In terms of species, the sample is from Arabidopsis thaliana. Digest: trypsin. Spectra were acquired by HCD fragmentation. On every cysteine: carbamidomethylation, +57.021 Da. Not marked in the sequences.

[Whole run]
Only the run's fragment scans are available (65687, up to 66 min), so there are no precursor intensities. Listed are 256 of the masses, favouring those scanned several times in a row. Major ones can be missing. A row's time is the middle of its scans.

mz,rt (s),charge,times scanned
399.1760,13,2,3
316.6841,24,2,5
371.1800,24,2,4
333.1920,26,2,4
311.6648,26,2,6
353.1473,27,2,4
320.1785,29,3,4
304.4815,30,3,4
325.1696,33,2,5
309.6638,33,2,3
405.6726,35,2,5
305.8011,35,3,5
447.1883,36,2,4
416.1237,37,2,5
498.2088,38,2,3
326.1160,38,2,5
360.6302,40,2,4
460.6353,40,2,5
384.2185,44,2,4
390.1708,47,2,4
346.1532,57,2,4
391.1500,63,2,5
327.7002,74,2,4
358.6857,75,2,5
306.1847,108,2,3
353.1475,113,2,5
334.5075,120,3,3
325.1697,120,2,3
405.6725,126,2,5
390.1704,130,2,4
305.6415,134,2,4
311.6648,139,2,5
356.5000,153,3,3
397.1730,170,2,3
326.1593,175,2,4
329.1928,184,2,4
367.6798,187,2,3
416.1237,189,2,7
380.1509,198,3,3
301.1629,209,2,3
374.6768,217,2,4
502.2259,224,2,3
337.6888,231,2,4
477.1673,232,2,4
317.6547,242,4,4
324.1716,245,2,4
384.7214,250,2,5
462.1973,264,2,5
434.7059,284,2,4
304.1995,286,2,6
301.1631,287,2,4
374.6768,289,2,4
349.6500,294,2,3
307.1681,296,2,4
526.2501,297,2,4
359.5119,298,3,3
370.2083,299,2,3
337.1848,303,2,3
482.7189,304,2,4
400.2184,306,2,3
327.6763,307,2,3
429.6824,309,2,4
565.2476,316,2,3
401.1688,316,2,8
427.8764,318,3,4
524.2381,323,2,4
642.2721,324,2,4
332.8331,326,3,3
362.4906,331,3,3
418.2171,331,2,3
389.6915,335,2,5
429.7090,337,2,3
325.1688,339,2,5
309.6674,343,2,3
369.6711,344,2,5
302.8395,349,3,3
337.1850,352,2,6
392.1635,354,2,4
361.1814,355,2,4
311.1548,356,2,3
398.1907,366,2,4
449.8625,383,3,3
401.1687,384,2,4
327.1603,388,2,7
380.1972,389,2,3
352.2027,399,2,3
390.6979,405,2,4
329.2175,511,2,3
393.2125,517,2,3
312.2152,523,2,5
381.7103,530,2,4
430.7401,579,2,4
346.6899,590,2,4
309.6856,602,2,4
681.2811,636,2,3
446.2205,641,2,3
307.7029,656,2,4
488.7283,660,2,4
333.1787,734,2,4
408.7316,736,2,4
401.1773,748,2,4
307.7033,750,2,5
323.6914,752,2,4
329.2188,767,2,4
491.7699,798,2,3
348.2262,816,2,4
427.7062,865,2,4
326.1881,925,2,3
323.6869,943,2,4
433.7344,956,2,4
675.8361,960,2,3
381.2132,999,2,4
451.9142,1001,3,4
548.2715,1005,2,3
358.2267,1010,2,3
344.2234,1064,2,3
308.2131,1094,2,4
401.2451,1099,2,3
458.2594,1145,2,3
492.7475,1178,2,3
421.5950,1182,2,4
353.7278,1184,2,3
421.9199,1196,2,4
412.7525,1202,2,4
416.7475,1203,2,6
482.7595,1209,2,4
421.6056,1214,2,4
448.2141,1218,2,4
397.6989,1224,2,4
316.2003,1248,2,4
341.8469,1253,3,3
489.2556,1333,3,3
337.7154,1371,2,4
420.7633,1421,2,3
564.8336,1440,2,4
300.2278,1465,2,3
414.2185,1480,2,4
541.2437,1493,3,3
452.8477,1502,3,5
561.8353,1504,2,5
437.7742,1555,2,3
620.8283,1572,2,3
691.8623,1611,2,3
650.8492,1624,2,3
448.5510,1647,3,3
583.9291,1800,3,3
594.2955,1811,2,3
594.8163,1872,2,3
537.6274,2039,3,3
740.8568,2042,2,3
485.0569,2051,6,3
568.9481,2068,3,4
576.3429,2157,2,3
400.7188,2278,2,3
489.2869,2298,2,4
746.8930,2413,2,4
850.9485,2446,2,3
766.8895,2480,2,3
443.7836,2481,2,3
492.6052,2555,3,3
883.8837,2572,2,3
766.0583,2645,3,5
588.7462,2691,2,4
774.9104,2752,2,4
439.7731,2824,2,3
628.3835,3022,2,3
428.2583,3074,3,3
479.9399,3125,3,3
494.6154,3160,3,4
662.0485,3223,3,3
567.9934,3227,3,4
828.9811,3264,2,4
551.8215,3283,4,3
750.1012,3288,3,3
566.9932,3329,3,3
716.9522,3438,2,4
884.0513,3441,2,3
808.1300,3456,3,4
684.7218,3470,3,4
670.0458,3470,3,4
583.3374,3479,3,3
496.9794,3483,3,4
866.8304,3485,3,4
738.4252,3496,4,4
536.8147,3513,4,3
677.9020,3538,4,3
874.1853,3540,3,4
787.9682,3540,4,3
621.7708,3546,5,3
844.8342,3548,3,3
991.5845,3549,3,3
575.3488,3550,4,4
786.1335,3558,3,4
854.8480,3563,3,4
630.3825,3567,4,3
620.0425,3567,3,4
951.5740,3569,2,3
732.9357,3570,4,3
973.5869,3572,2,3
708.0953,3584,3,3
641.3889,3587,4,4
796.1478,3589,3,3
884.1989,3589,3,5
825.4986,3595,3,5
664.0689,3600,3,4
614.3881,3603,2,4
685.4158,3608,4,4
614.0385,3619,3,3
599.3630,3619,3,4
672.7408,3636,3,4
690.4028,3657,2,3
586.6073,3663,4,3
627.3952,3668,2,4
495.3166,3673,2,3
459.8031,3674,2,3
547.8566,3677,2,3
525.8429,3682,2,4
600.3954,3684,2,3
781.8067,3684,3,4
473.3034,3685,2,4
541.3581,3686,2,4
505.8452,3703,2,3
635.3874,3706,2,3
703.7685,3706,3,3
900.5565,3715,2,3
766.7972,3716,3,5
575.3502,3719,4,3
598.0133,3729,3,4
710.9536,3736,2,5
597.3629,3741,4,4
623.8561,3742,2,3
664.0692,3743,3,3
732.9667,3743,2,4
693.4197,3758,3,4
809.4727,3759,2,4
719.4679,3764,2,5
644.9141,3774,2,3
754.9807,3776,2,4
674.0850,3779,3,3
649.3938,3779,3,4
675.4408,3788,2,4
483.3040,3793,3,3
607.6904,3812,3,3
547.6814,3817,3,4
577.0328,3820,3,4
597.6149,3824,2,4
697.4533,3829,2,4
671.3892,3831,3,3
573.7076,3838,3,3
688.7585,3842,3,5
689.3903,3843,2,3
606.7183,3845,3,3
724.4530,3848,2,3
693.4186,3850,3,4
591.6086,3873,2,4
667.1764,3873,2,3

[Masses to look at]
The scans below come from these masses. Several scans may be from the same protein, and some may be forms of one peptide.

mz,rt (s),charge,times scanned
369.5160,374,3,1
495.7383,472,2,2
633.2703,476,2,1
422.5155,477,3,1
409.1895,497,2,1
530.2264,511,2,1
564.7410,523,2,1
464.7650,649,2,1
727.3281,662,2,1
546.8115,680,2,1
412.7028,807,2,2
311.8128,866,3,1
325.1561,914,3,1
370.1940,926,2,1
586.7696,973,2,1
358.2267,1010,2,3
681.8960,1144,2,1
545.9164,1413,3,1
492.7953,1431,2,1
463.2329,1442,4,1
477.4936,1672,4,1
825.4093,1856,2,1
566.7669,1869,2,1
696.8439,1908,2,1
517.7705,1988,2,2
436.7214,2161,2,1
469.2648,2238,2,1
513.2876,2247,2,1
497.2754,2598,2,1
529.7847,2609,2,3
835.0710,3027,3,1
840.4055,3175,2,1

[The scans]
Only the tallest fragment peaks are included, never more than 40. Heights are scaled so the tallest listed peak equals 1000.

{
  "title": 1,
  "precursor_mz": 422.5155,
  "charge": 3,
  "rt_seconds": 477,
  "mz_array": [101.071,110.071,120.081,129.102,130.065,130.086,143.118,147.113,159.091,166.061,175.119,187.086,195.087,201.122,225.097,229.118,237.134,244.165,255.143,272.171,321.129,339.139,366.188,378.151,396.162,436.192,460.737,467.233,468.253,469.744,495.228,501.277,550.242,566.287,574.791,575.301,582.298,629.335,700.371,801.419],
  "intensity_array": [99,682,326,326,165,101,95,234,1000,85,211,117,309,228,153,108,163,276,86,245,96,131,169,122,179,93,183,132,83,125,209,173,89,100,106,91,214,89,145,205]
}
Assignment: HSAGTFDCQSR [low]
Protein: L-ascorbate peroxidase 1, cytosolic (APX1, Q05431), if the peptide is right
Fragment matches: imm Q at 101.071, imm H at 110.071, imm F at 120.081, y1 at 175.119, b2 at 225.097, b5-H2O at 436.192, y4 at 550.242

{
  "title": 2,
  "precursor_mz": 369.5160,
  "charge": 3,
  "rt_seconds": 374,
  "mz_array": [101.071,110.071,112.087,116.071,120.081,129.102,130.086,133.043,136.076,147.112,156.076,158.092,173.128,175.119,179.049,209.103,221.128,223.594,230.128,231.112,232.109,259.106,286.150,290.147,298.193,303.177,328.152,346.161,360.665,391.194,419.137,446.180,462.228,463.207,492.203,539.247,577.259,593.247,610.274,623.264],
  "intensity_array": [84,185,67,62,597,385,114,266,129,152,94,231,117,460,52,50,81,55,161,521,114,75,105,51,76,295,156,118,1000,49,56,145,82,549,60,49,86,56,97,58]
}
Assignment: HAHIADASER [very high]
Protein: hypothetical protein (AT9943_LOCUS1053, A0A7G2DS91)
Fragment matches: imm H at 110.071, imm R-NH3 at 112.087, y1-NH3 at 158.092, y1 at 175.119, b2 at 209.103, b4++ at 230.128, y2-H2O at 286.150, b3-H2O at 328.152, b3 at 346.161, y3 at 391.194, y4 at 462.228, y5 at 577.259

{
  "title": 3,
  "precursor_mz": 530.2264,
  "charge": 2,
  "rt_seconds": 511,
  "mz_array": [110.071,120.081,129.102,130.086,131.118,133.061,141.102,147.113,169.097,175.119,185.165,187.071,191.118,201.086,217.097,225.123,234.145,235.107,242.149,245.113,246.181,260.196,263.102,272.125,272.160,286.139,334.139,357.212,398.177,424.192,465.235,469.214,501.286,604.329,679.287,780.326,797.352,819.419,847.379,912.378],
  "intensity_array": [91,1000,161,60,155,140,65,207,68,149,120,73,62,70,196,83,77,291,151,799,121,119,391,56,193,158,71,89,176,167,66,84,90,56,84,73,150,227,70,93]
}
Assignment: FDAEQAHGAN [very high]
Protein: L-ascorbate peroxidase 1, cytosolic (APX1, Q05431)
Fragment matches: imm H at 110.071, imm F at 120.081, y1 at 133.061, y2-NH3 at 187.071, int. AE at 201.086, b2 at 263.102, b3 at 334.139, y4 at 398.177, y5 at 469.214, y8-NH3 at 780.326, y8 at 797.352, y9 at 912.378

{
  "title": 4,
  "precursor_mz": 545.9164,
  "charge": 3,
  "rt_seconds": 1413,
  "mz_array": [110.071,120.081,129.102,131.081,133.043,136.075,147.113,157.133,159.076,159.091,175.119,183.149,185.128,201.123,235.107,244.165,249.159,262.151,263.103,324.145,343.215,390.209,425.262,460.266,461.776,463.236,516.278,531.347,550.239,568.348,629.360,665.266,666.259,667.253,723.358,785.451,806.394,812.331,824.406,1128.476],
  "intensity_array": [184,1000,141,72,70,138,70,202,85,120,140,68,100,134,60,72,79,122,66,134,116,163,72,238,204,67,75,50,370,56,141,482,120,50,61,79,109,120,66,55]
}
Assignment: LAWHSAGTFDCQSR [very high]
Protein: L-ascorbate peroxidase 1, cytosolic (APX1, Q05431)
Fragment matches: imm H at 110.071, imm F at 120.081, int. SA-CO at 131.081, imm C(cam) at 133.043, a2 at 157.133, int. SA at 159.076, imm W at 159.091, y1 at 175.119, b2 at 185.128, int. FD-CO at 235.107, y2 at 262.151, int. FD at 263.103, int. WH at 324.145, a3 at 343.215, y3 at 390.209, y4 at 550.239, y5 at 665.266, b7 at 723.358, b8-H2O at 806.394, y6 at 812.331, b8 at 824.406, y10 at 1128.476

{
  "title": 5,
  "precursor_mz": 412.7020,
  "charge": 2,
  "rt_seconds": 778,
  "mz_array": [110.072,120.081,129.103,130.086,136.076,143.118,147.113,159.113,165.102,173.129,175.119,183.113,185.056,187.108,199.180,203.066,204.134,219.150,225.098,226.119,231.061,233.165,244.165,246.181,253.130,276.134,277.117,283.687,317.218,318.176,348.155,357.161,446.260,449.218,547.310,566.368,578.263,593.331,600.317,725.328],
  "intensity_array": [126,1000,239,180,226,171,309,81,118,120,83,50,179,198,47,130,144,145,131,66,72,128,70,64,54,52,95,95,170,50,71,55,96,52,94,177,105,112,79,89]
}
Assignment: VFEMNGK [very high]
Protein: Polypyrimidine tract-binding protein homolog 3 (At1g43190, Q6ICX4)
Fragment matches: imm F at 120.081, y1-H2O at 129.103, y1-NH3 at 130.086, y1 at 147.113, y2-NH3 at 187.108, y2 at 204.134, a2 at 219.150, int. FE at 277.117, y3 at 318.176, y4 at 449.218, y5 at 578.263, y6 at 725.328

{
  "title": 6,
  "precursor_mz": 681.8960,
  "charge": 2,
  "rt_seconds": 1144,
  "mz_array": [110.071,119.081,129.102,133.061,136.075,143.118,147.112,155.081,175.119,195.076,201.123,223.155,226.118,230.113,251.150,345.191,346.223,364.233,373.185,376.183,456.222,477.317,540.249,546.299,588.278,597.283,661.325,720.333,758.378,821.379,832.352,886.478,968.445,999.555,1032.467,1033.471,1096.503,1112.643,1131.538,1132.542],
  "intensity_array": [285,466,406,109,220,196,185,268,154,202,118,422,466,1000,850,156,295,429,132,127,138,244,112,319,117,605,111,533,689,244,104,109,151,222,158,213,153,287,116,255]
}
Assignment: HLILKPN[Deamidated]GSNLR [very high]
Protein: Vegetative storage protein 2 (VSP2, O82122)
Fragment matches: imm H at 110.071, y1 at 175.119, a2 at 223.155, b2 at 251.150, b3-H2O at 346.223, b3 at 364.233, b4 at 477.317, y5 at 546.299, y6 at 661.325, y7 at 758.378, y8 at 886.478, y9 at 999.555, y10 at 1112.643

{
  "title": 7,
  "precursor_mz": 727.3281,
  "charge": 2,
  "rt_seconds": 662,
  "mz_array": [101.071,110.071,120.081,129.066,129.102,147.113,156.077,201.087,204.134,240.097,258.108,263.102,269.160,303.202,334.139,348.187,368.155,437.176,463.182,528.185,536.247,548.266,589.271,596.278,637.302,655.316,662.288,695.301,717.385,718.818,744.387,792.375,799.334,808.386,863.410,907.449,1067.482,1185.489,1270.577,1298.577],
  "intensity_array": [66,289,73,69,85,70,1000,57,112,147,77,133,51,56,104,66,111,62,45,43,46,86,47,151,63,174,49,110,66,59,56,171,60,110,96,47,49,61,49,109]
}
Compared with scan 3, this peptide measures about 394.20 Da heavier. The peaks in common include scan 3's b2 and b3. Moved by the same mass: that scan's y4 to 792.375 (y8 here), y5 to 863.410 (y9 here).
Assignment: FDAEQAHGANSGIH [very high]
Protein: L-ascorbate peroxidase 1, cytosolic (APX1, Q05431)
Fragment matches: imm Q at 101.071, imm H at 110.071, imm F at 120.081, int. GA at 129.066, y1 at 156.077, int. AE at 201.087, int. EQ-H2O at 240.097, int. EQ at 258.108, b2 at 263.102, y2 at 269.160, b3 at 334.139, b4 at 463.182, y12++ at 596.278, y7-H2O at 637.302, y7 at 655.316, prec-NH3++ at 718.818, y8 at 792.375, b7 at 799.334, y9 at 863.410, b12 at 1185.489, a13 at 1270.577, b13 at 1298.577

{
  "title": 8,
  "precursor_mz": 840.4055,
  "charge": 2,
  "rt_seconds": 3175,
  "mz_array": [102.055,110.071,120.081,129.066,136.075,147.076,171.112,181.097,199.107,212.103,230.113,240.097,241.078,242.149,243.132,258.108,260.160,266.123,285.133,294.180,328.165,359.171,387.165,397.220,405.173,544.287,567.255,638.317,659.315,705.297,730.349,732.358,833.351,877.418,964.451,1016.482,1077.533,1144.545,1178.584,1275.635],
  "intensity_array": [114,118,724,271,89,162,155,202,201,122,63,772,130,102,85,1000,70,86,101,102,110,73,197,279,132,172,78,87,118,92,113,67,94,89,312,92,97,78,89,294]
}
Assignment: EQFPTISFADFHQL [very high]
Protein: L-ascorbate peroxidase 1, cytosolic (APX1, Q05431)
Fragment matches: a1 at 102.055, imm H at 110.071, imm F at 120.081, int. PT-CO at 171.112, int. PT-H2O at 181.097, int. PT at 199.107, a2 at 230.113, b2-H2O at 240.097, b2-NH3 at 241.078, y2-H2O at 242.149, y2-NH3 at 243.132, b2 at 258.108, y2 at 260.160, int. HQ at 266.123, int. FH at 285.133, b3-H2O at 387.165, y3 at 397.220, b3 at 405.173, y4 at 544.287, y11++ at 638.317, y5 at 659.315, y6 at 730.349, y7 at 877.418, y8 at 964.451, y9 at 1077.533, y10 at 1178.584, y11 at 1275.635

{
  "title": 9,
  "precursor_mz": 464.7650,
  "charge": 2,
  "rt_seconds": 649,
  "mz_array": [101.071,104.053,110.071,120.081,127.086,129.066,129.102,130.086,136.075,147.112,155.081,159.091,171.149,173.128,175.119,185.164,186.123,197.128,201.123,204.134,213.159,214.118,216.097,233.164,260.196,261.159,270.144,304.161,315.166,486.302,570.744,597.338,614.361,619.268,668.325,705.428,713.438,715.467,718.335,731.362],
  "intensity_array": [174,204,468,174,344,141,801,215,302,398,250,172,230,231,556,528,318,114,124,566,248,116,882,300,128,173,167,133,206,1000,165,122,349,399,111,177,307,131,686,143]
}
Assignment: TNVQPTIR [very high]
Protein: Polypyrimidine tract-binding protein homolog 3 (At1g43190, Q6ICX4)
Fragment matches: imm Q at 101.071, y1 at 175.119, b2 at 216.097, b3 at 315.166, y4 at 486.302, y5-NH3 at 597.338, y5 at 614.361

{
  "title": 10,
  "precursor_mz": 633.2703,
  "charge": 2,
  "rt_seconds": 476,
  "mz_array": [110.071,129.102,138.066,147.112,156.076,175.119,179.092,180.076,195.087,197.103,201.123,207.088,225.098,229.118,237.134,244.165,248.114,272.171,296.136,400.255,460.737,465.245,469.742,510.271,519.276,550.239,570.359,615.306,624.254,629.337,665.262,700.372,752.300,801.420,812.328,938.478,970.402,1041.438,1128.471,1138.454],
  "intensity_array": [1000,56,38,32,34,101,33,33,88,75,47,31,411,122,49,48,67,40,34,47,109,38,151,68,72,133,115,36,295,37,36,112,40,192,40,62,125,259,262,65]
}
Compared with scan 4, the neutral mass is about 370.20 Da lighter. Shared peaks include that scan's y1, y4, y5, y6 and y10.
Assignment: HSAGTFDCQSR [very high]
Protein: L-ascorbate peroxidase 1, cytosolic (APX1, Q05431)
Fragment matches: imm H at 110.071, y1 at 175.119, a2 at 197.103, b2-H2O at 207.088, b2 at 225.098, b3 at 296.136, y4 at 550.239, y5 at 665.262, y6 at 812.328, y8 at 970.402, y9 at 1041.438, y10 at 1128.471

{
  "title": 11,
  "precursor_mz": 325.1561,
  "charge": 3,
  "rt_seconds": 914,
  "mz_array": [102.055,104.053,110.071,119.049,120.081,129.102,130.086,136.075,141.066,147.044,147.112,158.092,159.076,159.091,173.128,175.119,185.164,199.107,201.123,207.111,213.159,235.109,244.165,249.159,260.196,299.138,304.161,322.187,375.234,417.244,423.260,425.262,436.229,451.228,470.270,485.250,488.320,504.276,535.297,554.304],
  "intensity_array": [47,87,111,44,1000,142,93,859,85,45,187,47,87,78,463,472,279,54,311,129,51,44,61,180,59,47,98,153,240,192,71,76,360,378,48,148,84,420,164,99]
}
Assignment: GEMWSVHK [high]
Protein: Bifunctional aspartokinase/homoserine dehydrogenase 2, chloroplastic (AKHSDH2, O81852)
Fragment matches: imm E at 102.055, imm M at 104.053, imm H at 110.071, y1-H2O at 129.102, y1-NH3 at 130.086, y1 at 147.112, a2 at 159.076, imm W at 159.091, y4 at 470.270

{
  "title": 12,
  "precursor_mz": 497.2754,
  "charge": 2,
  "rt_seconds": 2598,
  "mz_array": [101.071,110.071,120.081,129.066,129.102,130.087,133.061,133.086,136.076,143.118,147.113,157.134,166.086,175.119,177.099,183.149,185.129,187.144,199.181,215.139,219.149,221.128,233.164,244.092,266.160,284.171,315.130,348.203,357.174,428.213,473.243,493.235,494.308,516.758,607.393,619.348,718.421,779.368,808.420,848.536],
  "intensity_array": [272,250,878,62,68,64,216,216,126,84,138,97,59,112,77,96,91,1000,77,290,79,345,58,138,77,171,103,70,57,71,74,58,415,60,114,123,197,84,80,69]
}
Assignment: AGFVEMLVK [very high]
Protein: N-terminal acetyltransferase B complex auxiliary subunit NAA25 (NAA25, F4KEY9)
Fragment matches: a2 at 101.071, imm F at 120.081, b2 at 129.066, y1-H2O at 129.102, y1-NH3 at 130.087, y1 at 147.113, int. VEML at 473.243, y5 at 619.348, y6 at 718.421

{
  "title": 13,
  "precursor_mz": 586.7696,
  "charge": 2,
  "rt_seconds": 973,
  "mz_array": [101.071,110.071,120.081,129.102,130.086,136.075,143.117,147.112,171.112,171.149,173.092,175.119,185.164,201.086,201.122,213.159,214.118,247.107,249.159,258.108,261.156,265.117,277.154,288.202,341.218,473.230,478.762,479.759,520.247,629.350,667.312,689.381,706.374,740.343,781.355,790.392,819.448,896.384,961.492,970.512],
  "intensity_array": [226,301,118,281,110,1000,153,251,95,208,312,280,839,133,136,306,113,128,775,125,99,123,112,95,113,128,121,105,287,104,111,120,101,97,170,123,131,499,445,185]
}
Assignment: YIDNFSSGNR [very high]
Protein: hypothetical protein (AT9943_LOCUS1053, A0A7G2DS91) (or a close relative)
Fragment matches: imm F at 120.081, imm Y at 136.075, y1 at 175.119, a2 at 249.159, b2 at 277.154, y5 at 520.247, y6 at 667.312, y7 at 781.355, y8 at 896.384

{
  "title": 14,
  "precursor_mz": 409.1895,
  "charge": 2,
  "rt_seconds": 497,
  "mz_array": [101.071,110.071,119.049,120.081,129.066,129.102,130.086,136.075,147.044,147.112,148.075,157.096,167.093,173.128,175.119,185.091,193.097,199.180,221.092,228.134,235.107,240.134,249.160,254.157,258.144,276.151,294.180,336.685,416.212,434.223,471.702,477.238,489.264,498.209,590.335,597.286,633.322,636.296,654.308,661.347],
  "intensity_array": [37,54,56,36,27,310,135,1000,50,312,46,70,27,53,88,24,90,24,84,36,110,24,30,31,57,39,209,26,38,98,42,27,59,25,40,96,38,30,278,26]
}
Assignment: YGYGTEK [very high]
Protein: Vegetative storage protein 2 (VSP2, O82122)
Fragment matches: y1-H2O at 129.102, y1-NH3 at 130.086, imm Y at 136.075, y1 at 147.112, a2 at 193.097, b2 at 221.092, y2-H2O at 258.144, y2 at 276.151, y4-H2O at 416.212, y4 at 434.223, y5 at 597.286, y6-H2O at 636.296, y6 at 654.308

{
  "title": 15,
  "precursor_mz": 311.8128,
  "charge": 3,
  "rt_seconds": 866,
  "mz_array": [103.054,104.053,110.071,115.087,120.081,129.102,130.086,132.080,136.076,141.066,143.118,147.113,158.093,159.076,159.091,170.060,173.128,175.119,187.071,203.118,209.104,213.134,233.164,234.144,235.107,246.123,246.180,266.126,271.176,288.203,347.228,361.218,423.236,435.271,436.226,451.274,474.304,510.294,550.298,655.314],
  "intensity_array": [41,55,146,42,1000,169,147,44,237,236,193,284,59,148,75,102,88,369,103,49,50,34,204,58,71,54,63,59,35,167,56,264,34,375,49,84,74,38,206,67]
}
Assignment: FMDDHLR [very high]
Protein: N-terminal acetyltransferase B complex auxiliary subunit NAA25 (NAA25, F4KEY9)
Fragment matches: imm M at 104.053, imm H at 110.071, imm F at 120.081, y1-NH3 at 158.093, y1 at 175.119, y3++ at 213.134, y2-NH3 at 271.176, y2 at 288.203, y5 at 655.314

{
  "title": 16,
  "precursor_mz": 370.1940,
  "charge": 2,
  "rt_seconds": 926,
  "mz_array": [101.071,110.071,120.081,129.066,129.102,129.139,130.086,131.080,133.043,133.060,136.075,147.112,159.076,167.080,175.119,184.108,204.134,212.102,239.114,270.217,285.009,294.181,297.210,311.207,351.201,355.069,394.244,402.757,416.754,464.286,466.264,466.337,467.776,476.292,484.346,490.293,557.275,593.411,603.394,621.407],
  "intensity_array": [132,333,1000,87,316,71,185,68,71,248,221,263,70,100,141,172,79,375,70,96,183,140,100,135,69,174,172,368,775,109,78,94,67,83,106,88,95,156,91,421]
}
Assignment: GAM[Oxidation]LFGK [very high]
Protein: Polypyrimidine tract-binding protein homolog 3 (At1g43190, Q6ICX4)
Fragment matches: a2 at 101.071, imm F at 120.081, b2 at 129.066, y1-H2O at 129.102, y1-NH3 at 130.086, y1 at 147.112, y2 at 204.134, b3-CH4SO at 212.102, y3 at 351.201, y4 at 464.286

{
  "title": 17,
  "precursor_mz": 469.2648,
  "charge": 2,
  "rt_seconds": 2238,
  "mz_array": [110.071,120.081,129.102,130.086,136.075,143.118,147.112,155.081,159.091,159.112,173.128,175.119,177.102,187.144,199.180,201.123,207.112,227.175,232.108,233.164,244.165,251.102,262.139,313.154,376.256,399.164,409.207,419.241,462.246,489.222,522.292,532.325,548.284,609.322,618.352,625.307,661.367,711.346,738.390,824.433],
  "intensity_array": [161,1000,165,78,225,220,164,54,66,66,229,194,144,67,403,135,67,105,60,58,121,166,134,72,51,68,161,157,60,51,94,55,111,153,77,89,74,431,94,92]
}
Assignment: LLYEMLR [very high]
Protein: hypothetical protein (AT9943_LOCUS1053, A0A7G2DS91)
Fragment matches: imm Y at 136.075, y1 at 175.119, a2 at 199.180, b2 at 227.175, y3 at 419.241, y4 at 548.284, y5 at 711.346, y6 at 824.433

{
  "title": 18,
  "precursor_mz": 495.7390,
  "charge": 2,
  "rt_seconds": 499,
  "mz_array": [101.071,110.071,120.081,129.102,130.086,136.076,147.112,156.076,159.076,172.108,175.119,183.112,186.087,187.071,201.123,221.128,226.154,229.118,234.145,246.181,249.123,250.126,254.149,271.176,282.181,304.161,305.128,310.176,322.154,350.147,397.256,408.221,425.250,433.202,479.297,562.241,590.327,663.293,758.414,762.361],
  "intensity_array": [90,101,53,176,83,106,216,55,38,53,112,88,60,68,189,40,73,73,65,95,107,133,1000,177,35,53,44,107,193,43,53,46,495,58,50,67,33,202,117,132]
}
Assignment: EVVTEEER [very high]
Protein: Putative serine protease-like protein (Q8RWB6)
Fragment matches: y1 at 175.119, a2 at 201.123, b2 at 229.118, y2 at 304.161, b3-H2O at 310.176, y3 at 433.202, y4 at 562.241, y5 at 663.293, y6 at 762.361

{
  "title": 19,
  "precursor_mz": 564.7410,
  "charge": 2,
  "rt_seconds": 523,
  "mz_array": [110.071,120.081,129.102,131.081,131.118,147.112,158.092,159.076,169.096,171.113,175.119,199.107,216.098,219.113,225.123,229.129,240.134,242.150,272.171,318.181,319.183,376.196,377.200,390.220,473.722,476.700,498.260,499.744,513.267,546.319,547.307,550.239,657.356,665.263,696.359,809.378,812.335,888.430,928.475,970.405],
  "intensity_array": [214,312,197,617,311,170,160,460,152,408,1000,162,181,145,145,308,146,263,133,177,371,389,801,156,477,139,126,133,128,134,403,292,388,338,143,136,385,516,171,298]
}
Compared with scan 10, this peptide measures about 137.06 Da lighter. The peaks in common include that scan's y1, y4, y5, y6 and y8. Shifted by that mass: that scan's b3 to 159.076 (b2 here).
Assignment: SAGTFDCQSR [very high]
Protein: L-ascorbate peroxidase 1, cytosolic (APX1, Q05431)
Fragment matches: imm F at 120.081, a2 at 131.081, y1-NH3 at 158.092, b2 at 159.076, y1 at 175.119, b3 at 216.098, y8-H2O++ at 476.700, y4 at 550.239, y5 at 665.263, y6 at 812.335, y8 at 970.405

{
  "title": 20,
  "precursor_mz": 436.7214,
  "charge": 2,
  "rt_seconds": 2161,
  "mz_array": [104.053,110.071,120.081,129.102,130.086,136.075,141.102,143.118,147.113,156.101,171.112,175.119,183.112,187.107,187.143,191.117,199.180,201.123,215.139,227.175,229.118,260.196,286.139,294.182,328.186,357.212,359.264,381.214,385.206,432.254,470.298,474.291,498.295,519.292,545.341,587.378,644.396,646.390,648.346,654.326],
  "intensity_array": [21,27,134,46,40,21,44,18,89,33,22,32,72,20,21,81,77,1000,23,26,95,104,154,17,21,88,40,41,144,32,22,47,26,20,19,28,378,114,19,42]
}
Assignment: AFCISFK [high]
Protein: hypothetical protein (AT9943_LOCUS1053, A0A7G2DS91) (or a close relative)
Fragment matches: imm F at 120.081, y1-H2O at 129.102, y1-NH3 at 130.086, y1 at 147.113, a2 at 191.117, y2 at 294.182, y3 at 381.214, y5 at 654.326
Probably co-isolated: DLGLDVIK/2 at m/z 436.76, with b2 at 229.118, y2 at 260.196, b3 at 286.139, y3 at 359.264, y4 at 474.291, y5 at 587.378, y6 at 644.396

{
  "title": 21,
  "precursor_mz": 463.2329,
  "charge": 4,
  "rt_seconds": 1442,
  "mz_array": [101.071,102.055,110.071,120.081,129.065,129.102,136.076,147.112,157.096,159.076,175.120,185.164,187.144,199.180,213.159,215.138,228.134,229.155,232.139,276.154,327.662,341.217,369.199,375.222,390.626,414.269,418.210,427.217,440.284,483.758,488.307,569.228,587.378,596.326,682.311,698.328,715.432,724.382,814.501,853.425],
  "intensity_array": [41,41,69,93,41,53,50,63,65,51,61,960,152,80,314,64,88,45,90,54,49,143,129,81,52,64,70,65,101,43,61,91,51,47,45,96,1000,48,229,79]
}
Assignment: SSHQELTTIEQNIHGR [very high]
Protein: Polypyrimidine tract-binding protein homolog 3 (At1g43190, Q6ICX4)
Fragment matches: imm Q at 101.071, imm E at 102.055, imm H at 110.071, y1 at 175.120, y2 at 232.139, y3 at 369.199, y7-H2O++ at 418.210, y7++ at 427.217, y8++ at 483.758, b5 at 569.228, y5 at 596.326, b6 at 682.311, y6 at 724.382, y7 at 853.425

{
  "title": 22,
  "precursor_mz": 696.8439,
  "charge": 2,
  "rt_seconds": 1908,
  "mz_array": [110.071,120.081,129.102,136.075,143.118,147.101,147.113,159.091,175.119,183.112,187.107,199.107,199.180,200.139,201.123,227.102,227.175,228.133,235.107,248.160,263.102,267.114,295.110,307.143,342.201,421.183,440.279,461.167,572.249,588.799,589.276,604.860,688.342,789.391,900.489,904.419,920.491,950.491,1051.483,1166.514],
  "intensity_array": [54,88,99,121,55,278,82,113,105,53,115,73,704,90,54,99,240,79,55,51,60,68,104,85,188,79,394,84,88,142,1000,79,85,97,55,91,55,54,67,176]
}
Assignment: IIDFDTVPANCK [very high]
Protein: Vegetative storage protein 2 (VSP2, O82122)
Fragment matches: imm F at 120.081, y1-H2O at 129.102, y1 at 147.113, int. TV-H2O at 183.112, a2 at 199.180, int. TV at 201.123, b2 at 227.175, int. DF-CO at 235.107, int. DF at 263.102, y2 at 307.143, b3 at 342.201, y3 at 421.183, y5-NH3 at 572.249, y5 at 589.276, y6 at 688.342, y7 at 789.391, y8 at 904.419, y9 at 1051.483, y10 at 1166.514

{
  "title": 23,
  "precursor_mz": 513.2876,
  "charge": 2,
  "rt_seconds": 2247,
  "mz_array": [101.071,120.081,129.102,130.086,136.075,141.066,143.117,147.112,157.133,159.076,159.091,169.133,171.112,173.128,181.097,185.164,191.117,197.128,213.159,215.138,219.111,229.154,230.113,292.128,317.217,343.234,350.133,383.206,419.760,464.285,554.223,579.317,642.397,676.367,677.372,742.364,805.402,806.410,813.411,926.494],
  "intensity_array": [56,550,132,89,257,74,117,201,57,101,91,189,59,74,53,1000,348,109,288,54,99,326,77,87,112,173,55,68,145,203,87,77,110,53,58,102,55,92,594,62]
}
Assignment: VIAYDFGIK [very high]
Protein: Carbamoyl phosphate synthase small chain, chloroplastic (CARA, Q9LVW7)
Fragment matches: imm F at 120.081, y1-H2O at 129.102, y1-NH3 at 130.086, imm Y at 136.075, int. GI-CO at 143.117, y1 at 147.112, int. GI at 171.112, a2 at 185.164, b2 at 213.159, y3 at 317.217, int. AYD at 350.133, y4 at 464.285, y5 at 579.317, y7 at 813.411, y8 at 926.494

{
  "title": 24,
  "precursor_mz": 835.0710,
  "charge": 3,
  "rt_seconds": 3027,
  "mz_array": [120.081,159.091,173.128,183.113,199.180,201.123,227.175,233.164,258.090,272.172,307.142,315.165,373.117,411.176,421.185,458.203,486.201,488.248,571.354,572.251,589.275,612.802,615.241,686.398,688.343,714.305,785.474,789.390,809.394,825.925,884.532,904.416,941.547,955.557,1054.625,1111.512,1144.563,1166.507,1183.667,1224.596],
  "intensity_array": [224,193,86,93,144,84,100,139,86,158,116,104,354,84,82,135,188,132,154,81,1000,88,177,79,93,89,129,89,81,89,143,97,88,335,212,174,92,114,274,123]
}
Against scan 22, this peptide measures about 1110.52 Da heavier. Shared peaks include scan 22's y2, y3, y5, y6, y7, y8 and y10.
Assignment: SWHLGVETSNIIDFDTVPANCK [very high]
Protein: Vegetative storage protein 2 (VSP2, O82122)
Fragment matches: imm F at 120.081, imm W at 159.091, int. TV-CO at 173.128, int. TV-H2O at 183.113, int. II-CO at 199.180, int. TV at 201.123, int. II at 227.175, y2 at 307.142, int. SNI at 315.165, b3 at 411.176, y3 at 421.185, y5-NH3 at 572.251, y5 at 589.275, b11++ at 612.802, y6 at 688.343, y7 at 789.390, b7 at 809.394, y8 at 904.416, b10 at 1111.512, y10 at 1166.507, b11 at 1224.596
Probably co-isolated: CPDIEVAVVDISVPR/2 at m/z 834.94, with b2 at 258.090, y2 at 272.172, b3 at 373.117, b4 at 486.201, y5 at 571.354, b5 at 615.241, b6 at 714.305, y9 at 955.557, y10 at 1054.625, y11 at 1183.667

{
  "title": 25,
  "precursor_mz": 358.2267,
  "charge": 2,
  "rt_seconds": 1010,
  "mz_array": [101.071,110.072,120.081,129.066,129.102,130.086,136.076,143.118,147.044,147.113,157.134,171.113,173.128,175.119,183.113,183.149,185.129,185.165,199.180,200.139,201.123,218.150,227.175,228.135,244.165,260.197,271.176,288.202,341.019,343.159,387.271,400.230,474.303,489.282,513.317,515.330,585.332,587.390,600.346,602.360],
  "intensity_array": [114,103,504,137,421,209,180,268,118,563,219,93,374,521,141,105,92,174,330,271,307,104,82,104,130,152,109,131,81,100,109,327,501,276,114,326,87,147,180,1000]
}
Assignment: GAISVIR [high] / IGGSLIR [very low]
Fragment matches, taking the likeliest candidate: a2 at 101.071, b2 at 129.066, y1 at 175.119, y2-NH3 at 271.176, y2 at 288.202, y3 at 387.271, y4 at 474.303, y5 at 587.390

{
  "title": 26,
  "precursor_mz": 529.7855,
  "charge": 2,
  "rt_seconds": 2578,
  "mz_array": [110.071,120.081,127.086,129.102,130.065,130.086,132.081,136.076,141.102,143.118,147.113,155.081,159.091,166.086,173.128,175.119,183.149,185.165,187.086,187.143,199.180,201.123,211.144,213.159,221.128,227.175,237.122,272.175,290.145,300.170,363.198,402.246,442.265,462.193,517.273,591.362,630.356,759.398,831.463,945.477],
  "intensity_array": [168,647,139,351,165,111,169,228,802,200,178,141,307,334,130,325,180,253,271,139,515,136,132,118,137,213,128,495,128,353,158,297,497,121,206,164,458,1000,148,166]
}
Assignment: LWELDLNR [very high]
Protein: Putative serine protease-like protein (Q8RWB6)
Fragment matches: imm W at 159.091, y1 at 175.119, a2 at 272.175, b2 at 300.170, y3 at 402.246, y4 at 517.273, y5 at 630.356, y6 at 759.398, y7 at 945.477

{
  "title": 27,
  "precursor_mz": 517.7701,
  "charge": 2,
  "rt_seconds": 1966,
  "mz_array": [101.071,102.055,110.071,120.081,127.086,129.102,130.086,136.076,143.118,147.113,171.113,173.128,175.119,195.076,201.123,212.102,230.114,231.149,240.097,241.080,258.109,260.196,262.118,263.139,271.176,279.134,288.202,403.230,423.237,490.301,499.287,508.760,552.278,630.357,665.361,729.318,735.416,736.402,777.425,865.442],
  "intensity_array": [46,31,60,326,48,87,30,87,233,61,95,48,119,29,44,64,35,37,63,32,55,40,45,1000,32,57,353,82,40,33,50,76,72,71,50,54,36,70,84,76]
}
Assignment: QEFNIDLR [very high]
Protein: Bifunctional aspartokinase/homoserine dehydrogenase 2, chloroplastic (AKHSDH2, O81852)
Fragment matches: a1 at 101.071, imm E at 102.055, imm F at 120.081, y1 at 175.119, a2 at 230.114, b2-H2O at 240.097, b2-NH3 at 241.080, b2 at 258.109, y2-NH3 at 271.176, y2 at 288.202, y3 at 403.230, y4-NH3 at 499.287, prec-H2O++ at 508.760, y5 at 630.357, b6-H2O at 729.318, y6 at 777.425

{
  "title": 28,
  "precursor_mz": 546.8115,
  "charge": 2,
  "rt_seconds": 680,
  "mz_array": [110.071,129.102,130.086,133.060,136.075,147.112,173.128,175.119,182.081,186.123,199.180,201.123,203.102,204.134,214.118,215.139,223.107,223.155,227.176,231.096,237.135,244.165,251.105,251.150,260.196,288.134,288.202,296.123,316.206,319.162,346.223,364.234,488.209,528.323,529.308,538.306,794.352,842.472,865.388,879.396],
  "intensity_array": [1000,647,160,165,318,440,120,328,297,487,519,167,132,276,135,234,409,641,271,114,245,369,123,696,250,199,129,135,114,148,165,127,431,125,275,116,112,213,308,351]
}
Relative to scan 6, the neutral mass is about 270.17 Da lighter. Shared peaks include that scan's b2 and b3. Moved by the same mass: scan 6's y7 to 488.209 (y5 here), y10 to 842.472 (y8 here).
Assignment: HLILKPNGSN [low]
Protein: Vegetative storage protein 2 (VSP2, O82122), if the peptide is right
Fragment matches: imm H at 110.071, y1 at 133.060, a2 at 223.155, b2 at 251.150, b3-H2O at 346.223, b3 at 364.234, y5 at 488.209, y8 at 842.472

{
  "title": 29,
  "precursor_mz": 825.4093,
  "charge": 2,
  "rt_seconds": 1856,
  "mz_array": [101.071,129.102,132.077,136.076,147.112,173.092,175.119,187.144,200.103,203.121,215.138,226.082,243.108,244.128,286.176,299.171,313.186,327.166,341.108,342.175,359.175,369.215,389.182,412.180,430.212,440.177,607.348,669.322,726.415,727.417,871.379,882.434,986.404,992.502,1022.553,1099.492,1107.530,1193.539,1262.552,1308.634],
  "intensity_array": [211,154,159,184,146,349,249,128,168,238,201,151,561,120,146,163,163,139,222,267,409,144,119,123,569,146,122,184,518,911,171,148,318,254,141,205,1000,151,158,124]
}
Assignment: MVQALPQYSEQIDK [moderate]
Protein: hypothetical protein (AT9943_LOCUS1053, A0A7G2DS91), if the peptide is right
Fragment matches: imm Q at 101.071, y1-H2O at 129.102, imm Y at 136.076, y1 at 147.112, a2 at 203.121, y2-H2O at 244.128, int. VQA at 299.171, int. QAL at 313.186, b3 at 359.175, int. PQY at 389.182, b4 at 430.212, y9 at 1107.530

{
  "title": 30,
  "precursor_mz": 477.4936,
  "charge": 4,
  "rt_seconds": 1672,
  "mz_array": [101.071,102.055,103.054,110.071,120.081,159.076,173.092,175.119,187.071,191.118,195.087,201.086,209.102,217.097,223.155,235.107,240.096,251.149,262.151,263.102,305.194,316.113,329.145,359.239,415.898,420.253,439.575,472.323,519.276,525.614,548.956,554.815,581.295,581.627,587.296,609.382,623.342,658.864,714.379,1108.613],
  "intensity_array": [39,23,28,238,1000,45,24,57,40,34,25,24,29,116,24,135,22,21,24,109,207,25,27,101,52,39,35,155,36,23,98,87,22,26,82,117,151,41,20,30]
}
Against scan 7, the neutral mass is about 453.30 Da heavier. Shared peaks include scan 7's b2. Moved by the same mass: scan 7's y1 to 609.382 (y5 here), y7 to 1108.613 (y11 here).
Assignment: FDAEQAHGANSGIHIALR [very high]
Protein: L-ascorbate peroxidase 1, cytosolic (APX1, Q05431)
Fragment matches: imm Q at 101.071, imm E at 102.055, imm H at 110.071, imm F at 120.081, int. DA-CO at 159.076, int. AE-CO at 173.092, y1 at 175.119, int. DA at 187.071, int. HG at 195.087, int. AE at 201.086, int. AH at 209.102, int. IH-CO at 223.155, a2 at 235.107, int. IH at 251.149, b2 at 263.102, y5++ at 305.194, int. DAE at 316.113, int. AEQ at 329.145, y3 at 359.239, y12+++ at 415.898, y13+++ at 439.575, y4 at 472.323, y16+++ at 548.956, y11++ at 554.815, y17+++ at 587.296, y5 at 609.382, y12++ at 623.342, y13++ at 658.864, y14-NH3++ at 714.379, y11 at 1108.613

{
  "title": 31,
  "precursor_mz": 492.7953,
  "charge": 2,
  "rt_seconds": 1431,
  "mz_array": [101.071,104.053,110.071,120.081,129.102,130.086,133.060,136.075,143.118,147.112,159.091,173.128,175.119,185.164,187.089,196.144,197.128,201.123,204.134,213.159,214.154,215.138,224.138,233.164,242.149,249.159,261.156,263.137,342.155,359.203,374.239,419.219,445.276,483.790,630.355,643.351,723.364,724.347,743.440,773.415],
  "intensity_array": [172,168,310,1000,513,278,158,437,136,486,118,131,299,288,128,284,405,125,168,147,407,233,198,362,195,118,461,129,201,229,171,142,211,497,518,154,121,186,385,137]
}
Assignment: QLLGQALGGK [very high]
Protein: Carbamoyl phosphate synthase small chain, chloroplastic (CARA, Q9LVW7)
Fragment matches: a1 at 101.071, y1-H2O at 129.102, y1-NH3 at 130.086, y1 at 147.112, y2 at 204.134, a2 at 214.154, b2-H2O at 224.138, b2 at 242.149, y3 at 261.156, y4 at 374.239, y5 at 445.276, prec-H2O++ at 483.790, y7 at 630.355, y8 at 743.440

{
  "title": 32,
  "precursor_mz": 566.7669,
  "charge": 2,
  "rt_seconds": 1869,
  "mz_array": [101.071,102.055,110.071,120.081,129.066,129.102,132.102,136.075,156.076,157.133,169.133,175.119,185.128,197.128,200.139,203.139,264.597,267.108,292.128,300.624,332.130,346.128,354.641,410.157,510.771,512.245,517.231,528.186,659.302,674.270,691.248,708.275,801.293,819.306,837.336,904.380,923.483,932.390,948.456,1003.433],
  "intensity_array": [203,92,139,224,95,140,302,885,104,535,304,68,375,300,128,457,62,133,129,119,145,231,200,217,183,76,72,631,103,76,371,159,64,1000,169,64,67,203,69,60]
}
Assignment: VPVYGICMGH [moderate]
Protein: Carbamoyl phosphate synthase small chain, chloroplastic (CARA, Q9LVW7), if the peptide is right
Fragment matches: imm H at 110.071, imm Y at 136.075, y1 at 156.076, a2 at 169.133, b2 at 197.128, y9++ at 517.231, y6 at 674.270, y7 at 837.336

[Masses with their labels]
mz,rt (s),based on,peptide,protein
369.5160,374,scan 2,HAHIADASER,hypothetical protein (A0A7G2DS91)
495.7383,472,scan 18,EVVTEEER,Putative serine protease-like protein (Q8RWB6)
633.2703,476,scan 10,HSAGTFDCQSR,APX1
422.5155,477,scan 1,HSAGTFDCQSR (uncertain),"APX1, if the peptide is right"
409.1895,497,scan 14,YGYGTEK,VSP2
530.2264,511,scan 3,FDAEQAHGAN,APX1
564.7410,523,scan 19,SAGTFDCQSR,APX1
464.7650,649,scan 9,TNVQPTIR,At1g43190
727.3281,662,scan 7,FDAEQAHGANSGIH,APX1
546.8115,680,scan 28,HLILKPNGSN (uncertain),"VSP2, if the peptide is right"
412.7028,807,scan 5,VFEMNGK,At1g43190
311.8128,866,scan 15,FMDDHLR,NAA25
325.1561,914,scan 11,GEMWSVHK,AKHSDH2
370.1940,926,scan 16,GAM[Oxidation]LFGK,At1g43190
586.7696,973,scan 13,YIDNFSSGNR,hypothetical protein (A0A7G2DS91) (or a close relative)
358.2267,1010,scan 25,GAISVIR,-
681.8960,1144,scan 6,HLILKPN[Deamidated]GSNLR,VSP2
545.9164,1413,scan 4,LAWHSAGTFDCQSR,APX1
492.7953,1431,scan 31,QLLGQALGGK,CARA
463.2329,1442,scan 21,SSHQELTTIEQNIHGR,At1g43190
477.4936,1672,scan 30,FDAEQAHGANSGIHIALR,APX1
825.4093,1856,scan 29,MVQALPQYSEQIDK (uncertain),"hypothetical protein (A0A7G2DS91), if the peptide is right"
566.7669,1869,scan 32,VPVYGICMGH (uncertain),"CARA, if the peptide is right"
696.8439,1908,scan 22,IIDFDTVPANCK,VSP2
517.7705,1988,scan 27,QEFNIDLR,AKHSDH2
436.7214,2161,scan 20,AFCISFK,hypothetical protein (A0A7G2DS91) (or a close relative)
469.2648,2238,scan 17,LLYEMLR,hypothetical protein (A0A7G2DS91)
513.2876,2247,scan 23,VIAYDFGIK,CARA
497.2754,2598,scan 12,AGFVEMLVK,NAA25
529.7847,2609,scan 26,LWELDLNR,Putative serine protease-like protein (Q8RWB6)
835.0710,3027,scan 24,SWHLGVETSNIIDFDTVPANCK,VSP2
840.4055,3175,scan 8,EQFPTISFADFHQL,APX1

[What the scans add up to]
- Scans 2, 13, 17 and 20: 4 peptides of hypothetical protein (AT9943_LOCUS1053, A0A7G2DS91). These scans cover residues 1058-1067, 1222-1228, 1303-1309 and 1597-1606 of its 1931 residues. 2 of the peptides could also come from a close relative. Scan 29 may belong here too.
- Scans 3, 4, 7, 8, 10, 19 and 30: 7 peptides of L-ascorbate peroxidase 1, cytosolic (APX1, Q05431). These scans cover residues 39-52, 62-79 and 86-99 of its 250 residues. Scan 1 may belong here too.
- Scans 5, 9, 16 and 21: 4 peptides of Polypyrimidine tract-binding protein homolog 3 (At1g43190, Q6ICX4). These scans cover residues 62-69, 78-93, 304-310 and 386-392 of its 432 residues.
- Scans 6, 14, 22 and 24: 4 peptides of Vegetative storage protein 2 (VSP2, O82122). These scans cover residues 54-75, 134-140 and 204-215 of its 265 residues. Scan 28 may belong here too.
- Scans 11 and 27: 2 peptides of Bifunctional aspartokinase/homoserine dehydrogenase 2, chloroplastic (AKHSDH2, O81852). These scans cover residues 86-93 and 585-592 of its 916 residues.
- Scans 12 and 15: 2 peptides of N-terminal acetyltransferase B complex auxiliary subunit NAA25 (NAA25, F4KEY9). These scans cover residues 454-462 and 632-638 of its 1065 residues.
- Scans 18 and 26: 2 peptides of Putative serine protease-like protein (Q8RWB6). These scans cover residues 174-181 and 241-248 of its 434 residues.
- Scans 23 and 31: 2 peptides of Carbamoyl phosphate synthase small chain, chloroplastic (CARA, Q9LVW7). These scans cover residues 244-252 and 322-331 of its 430 residues. Scan 32 may belong here too.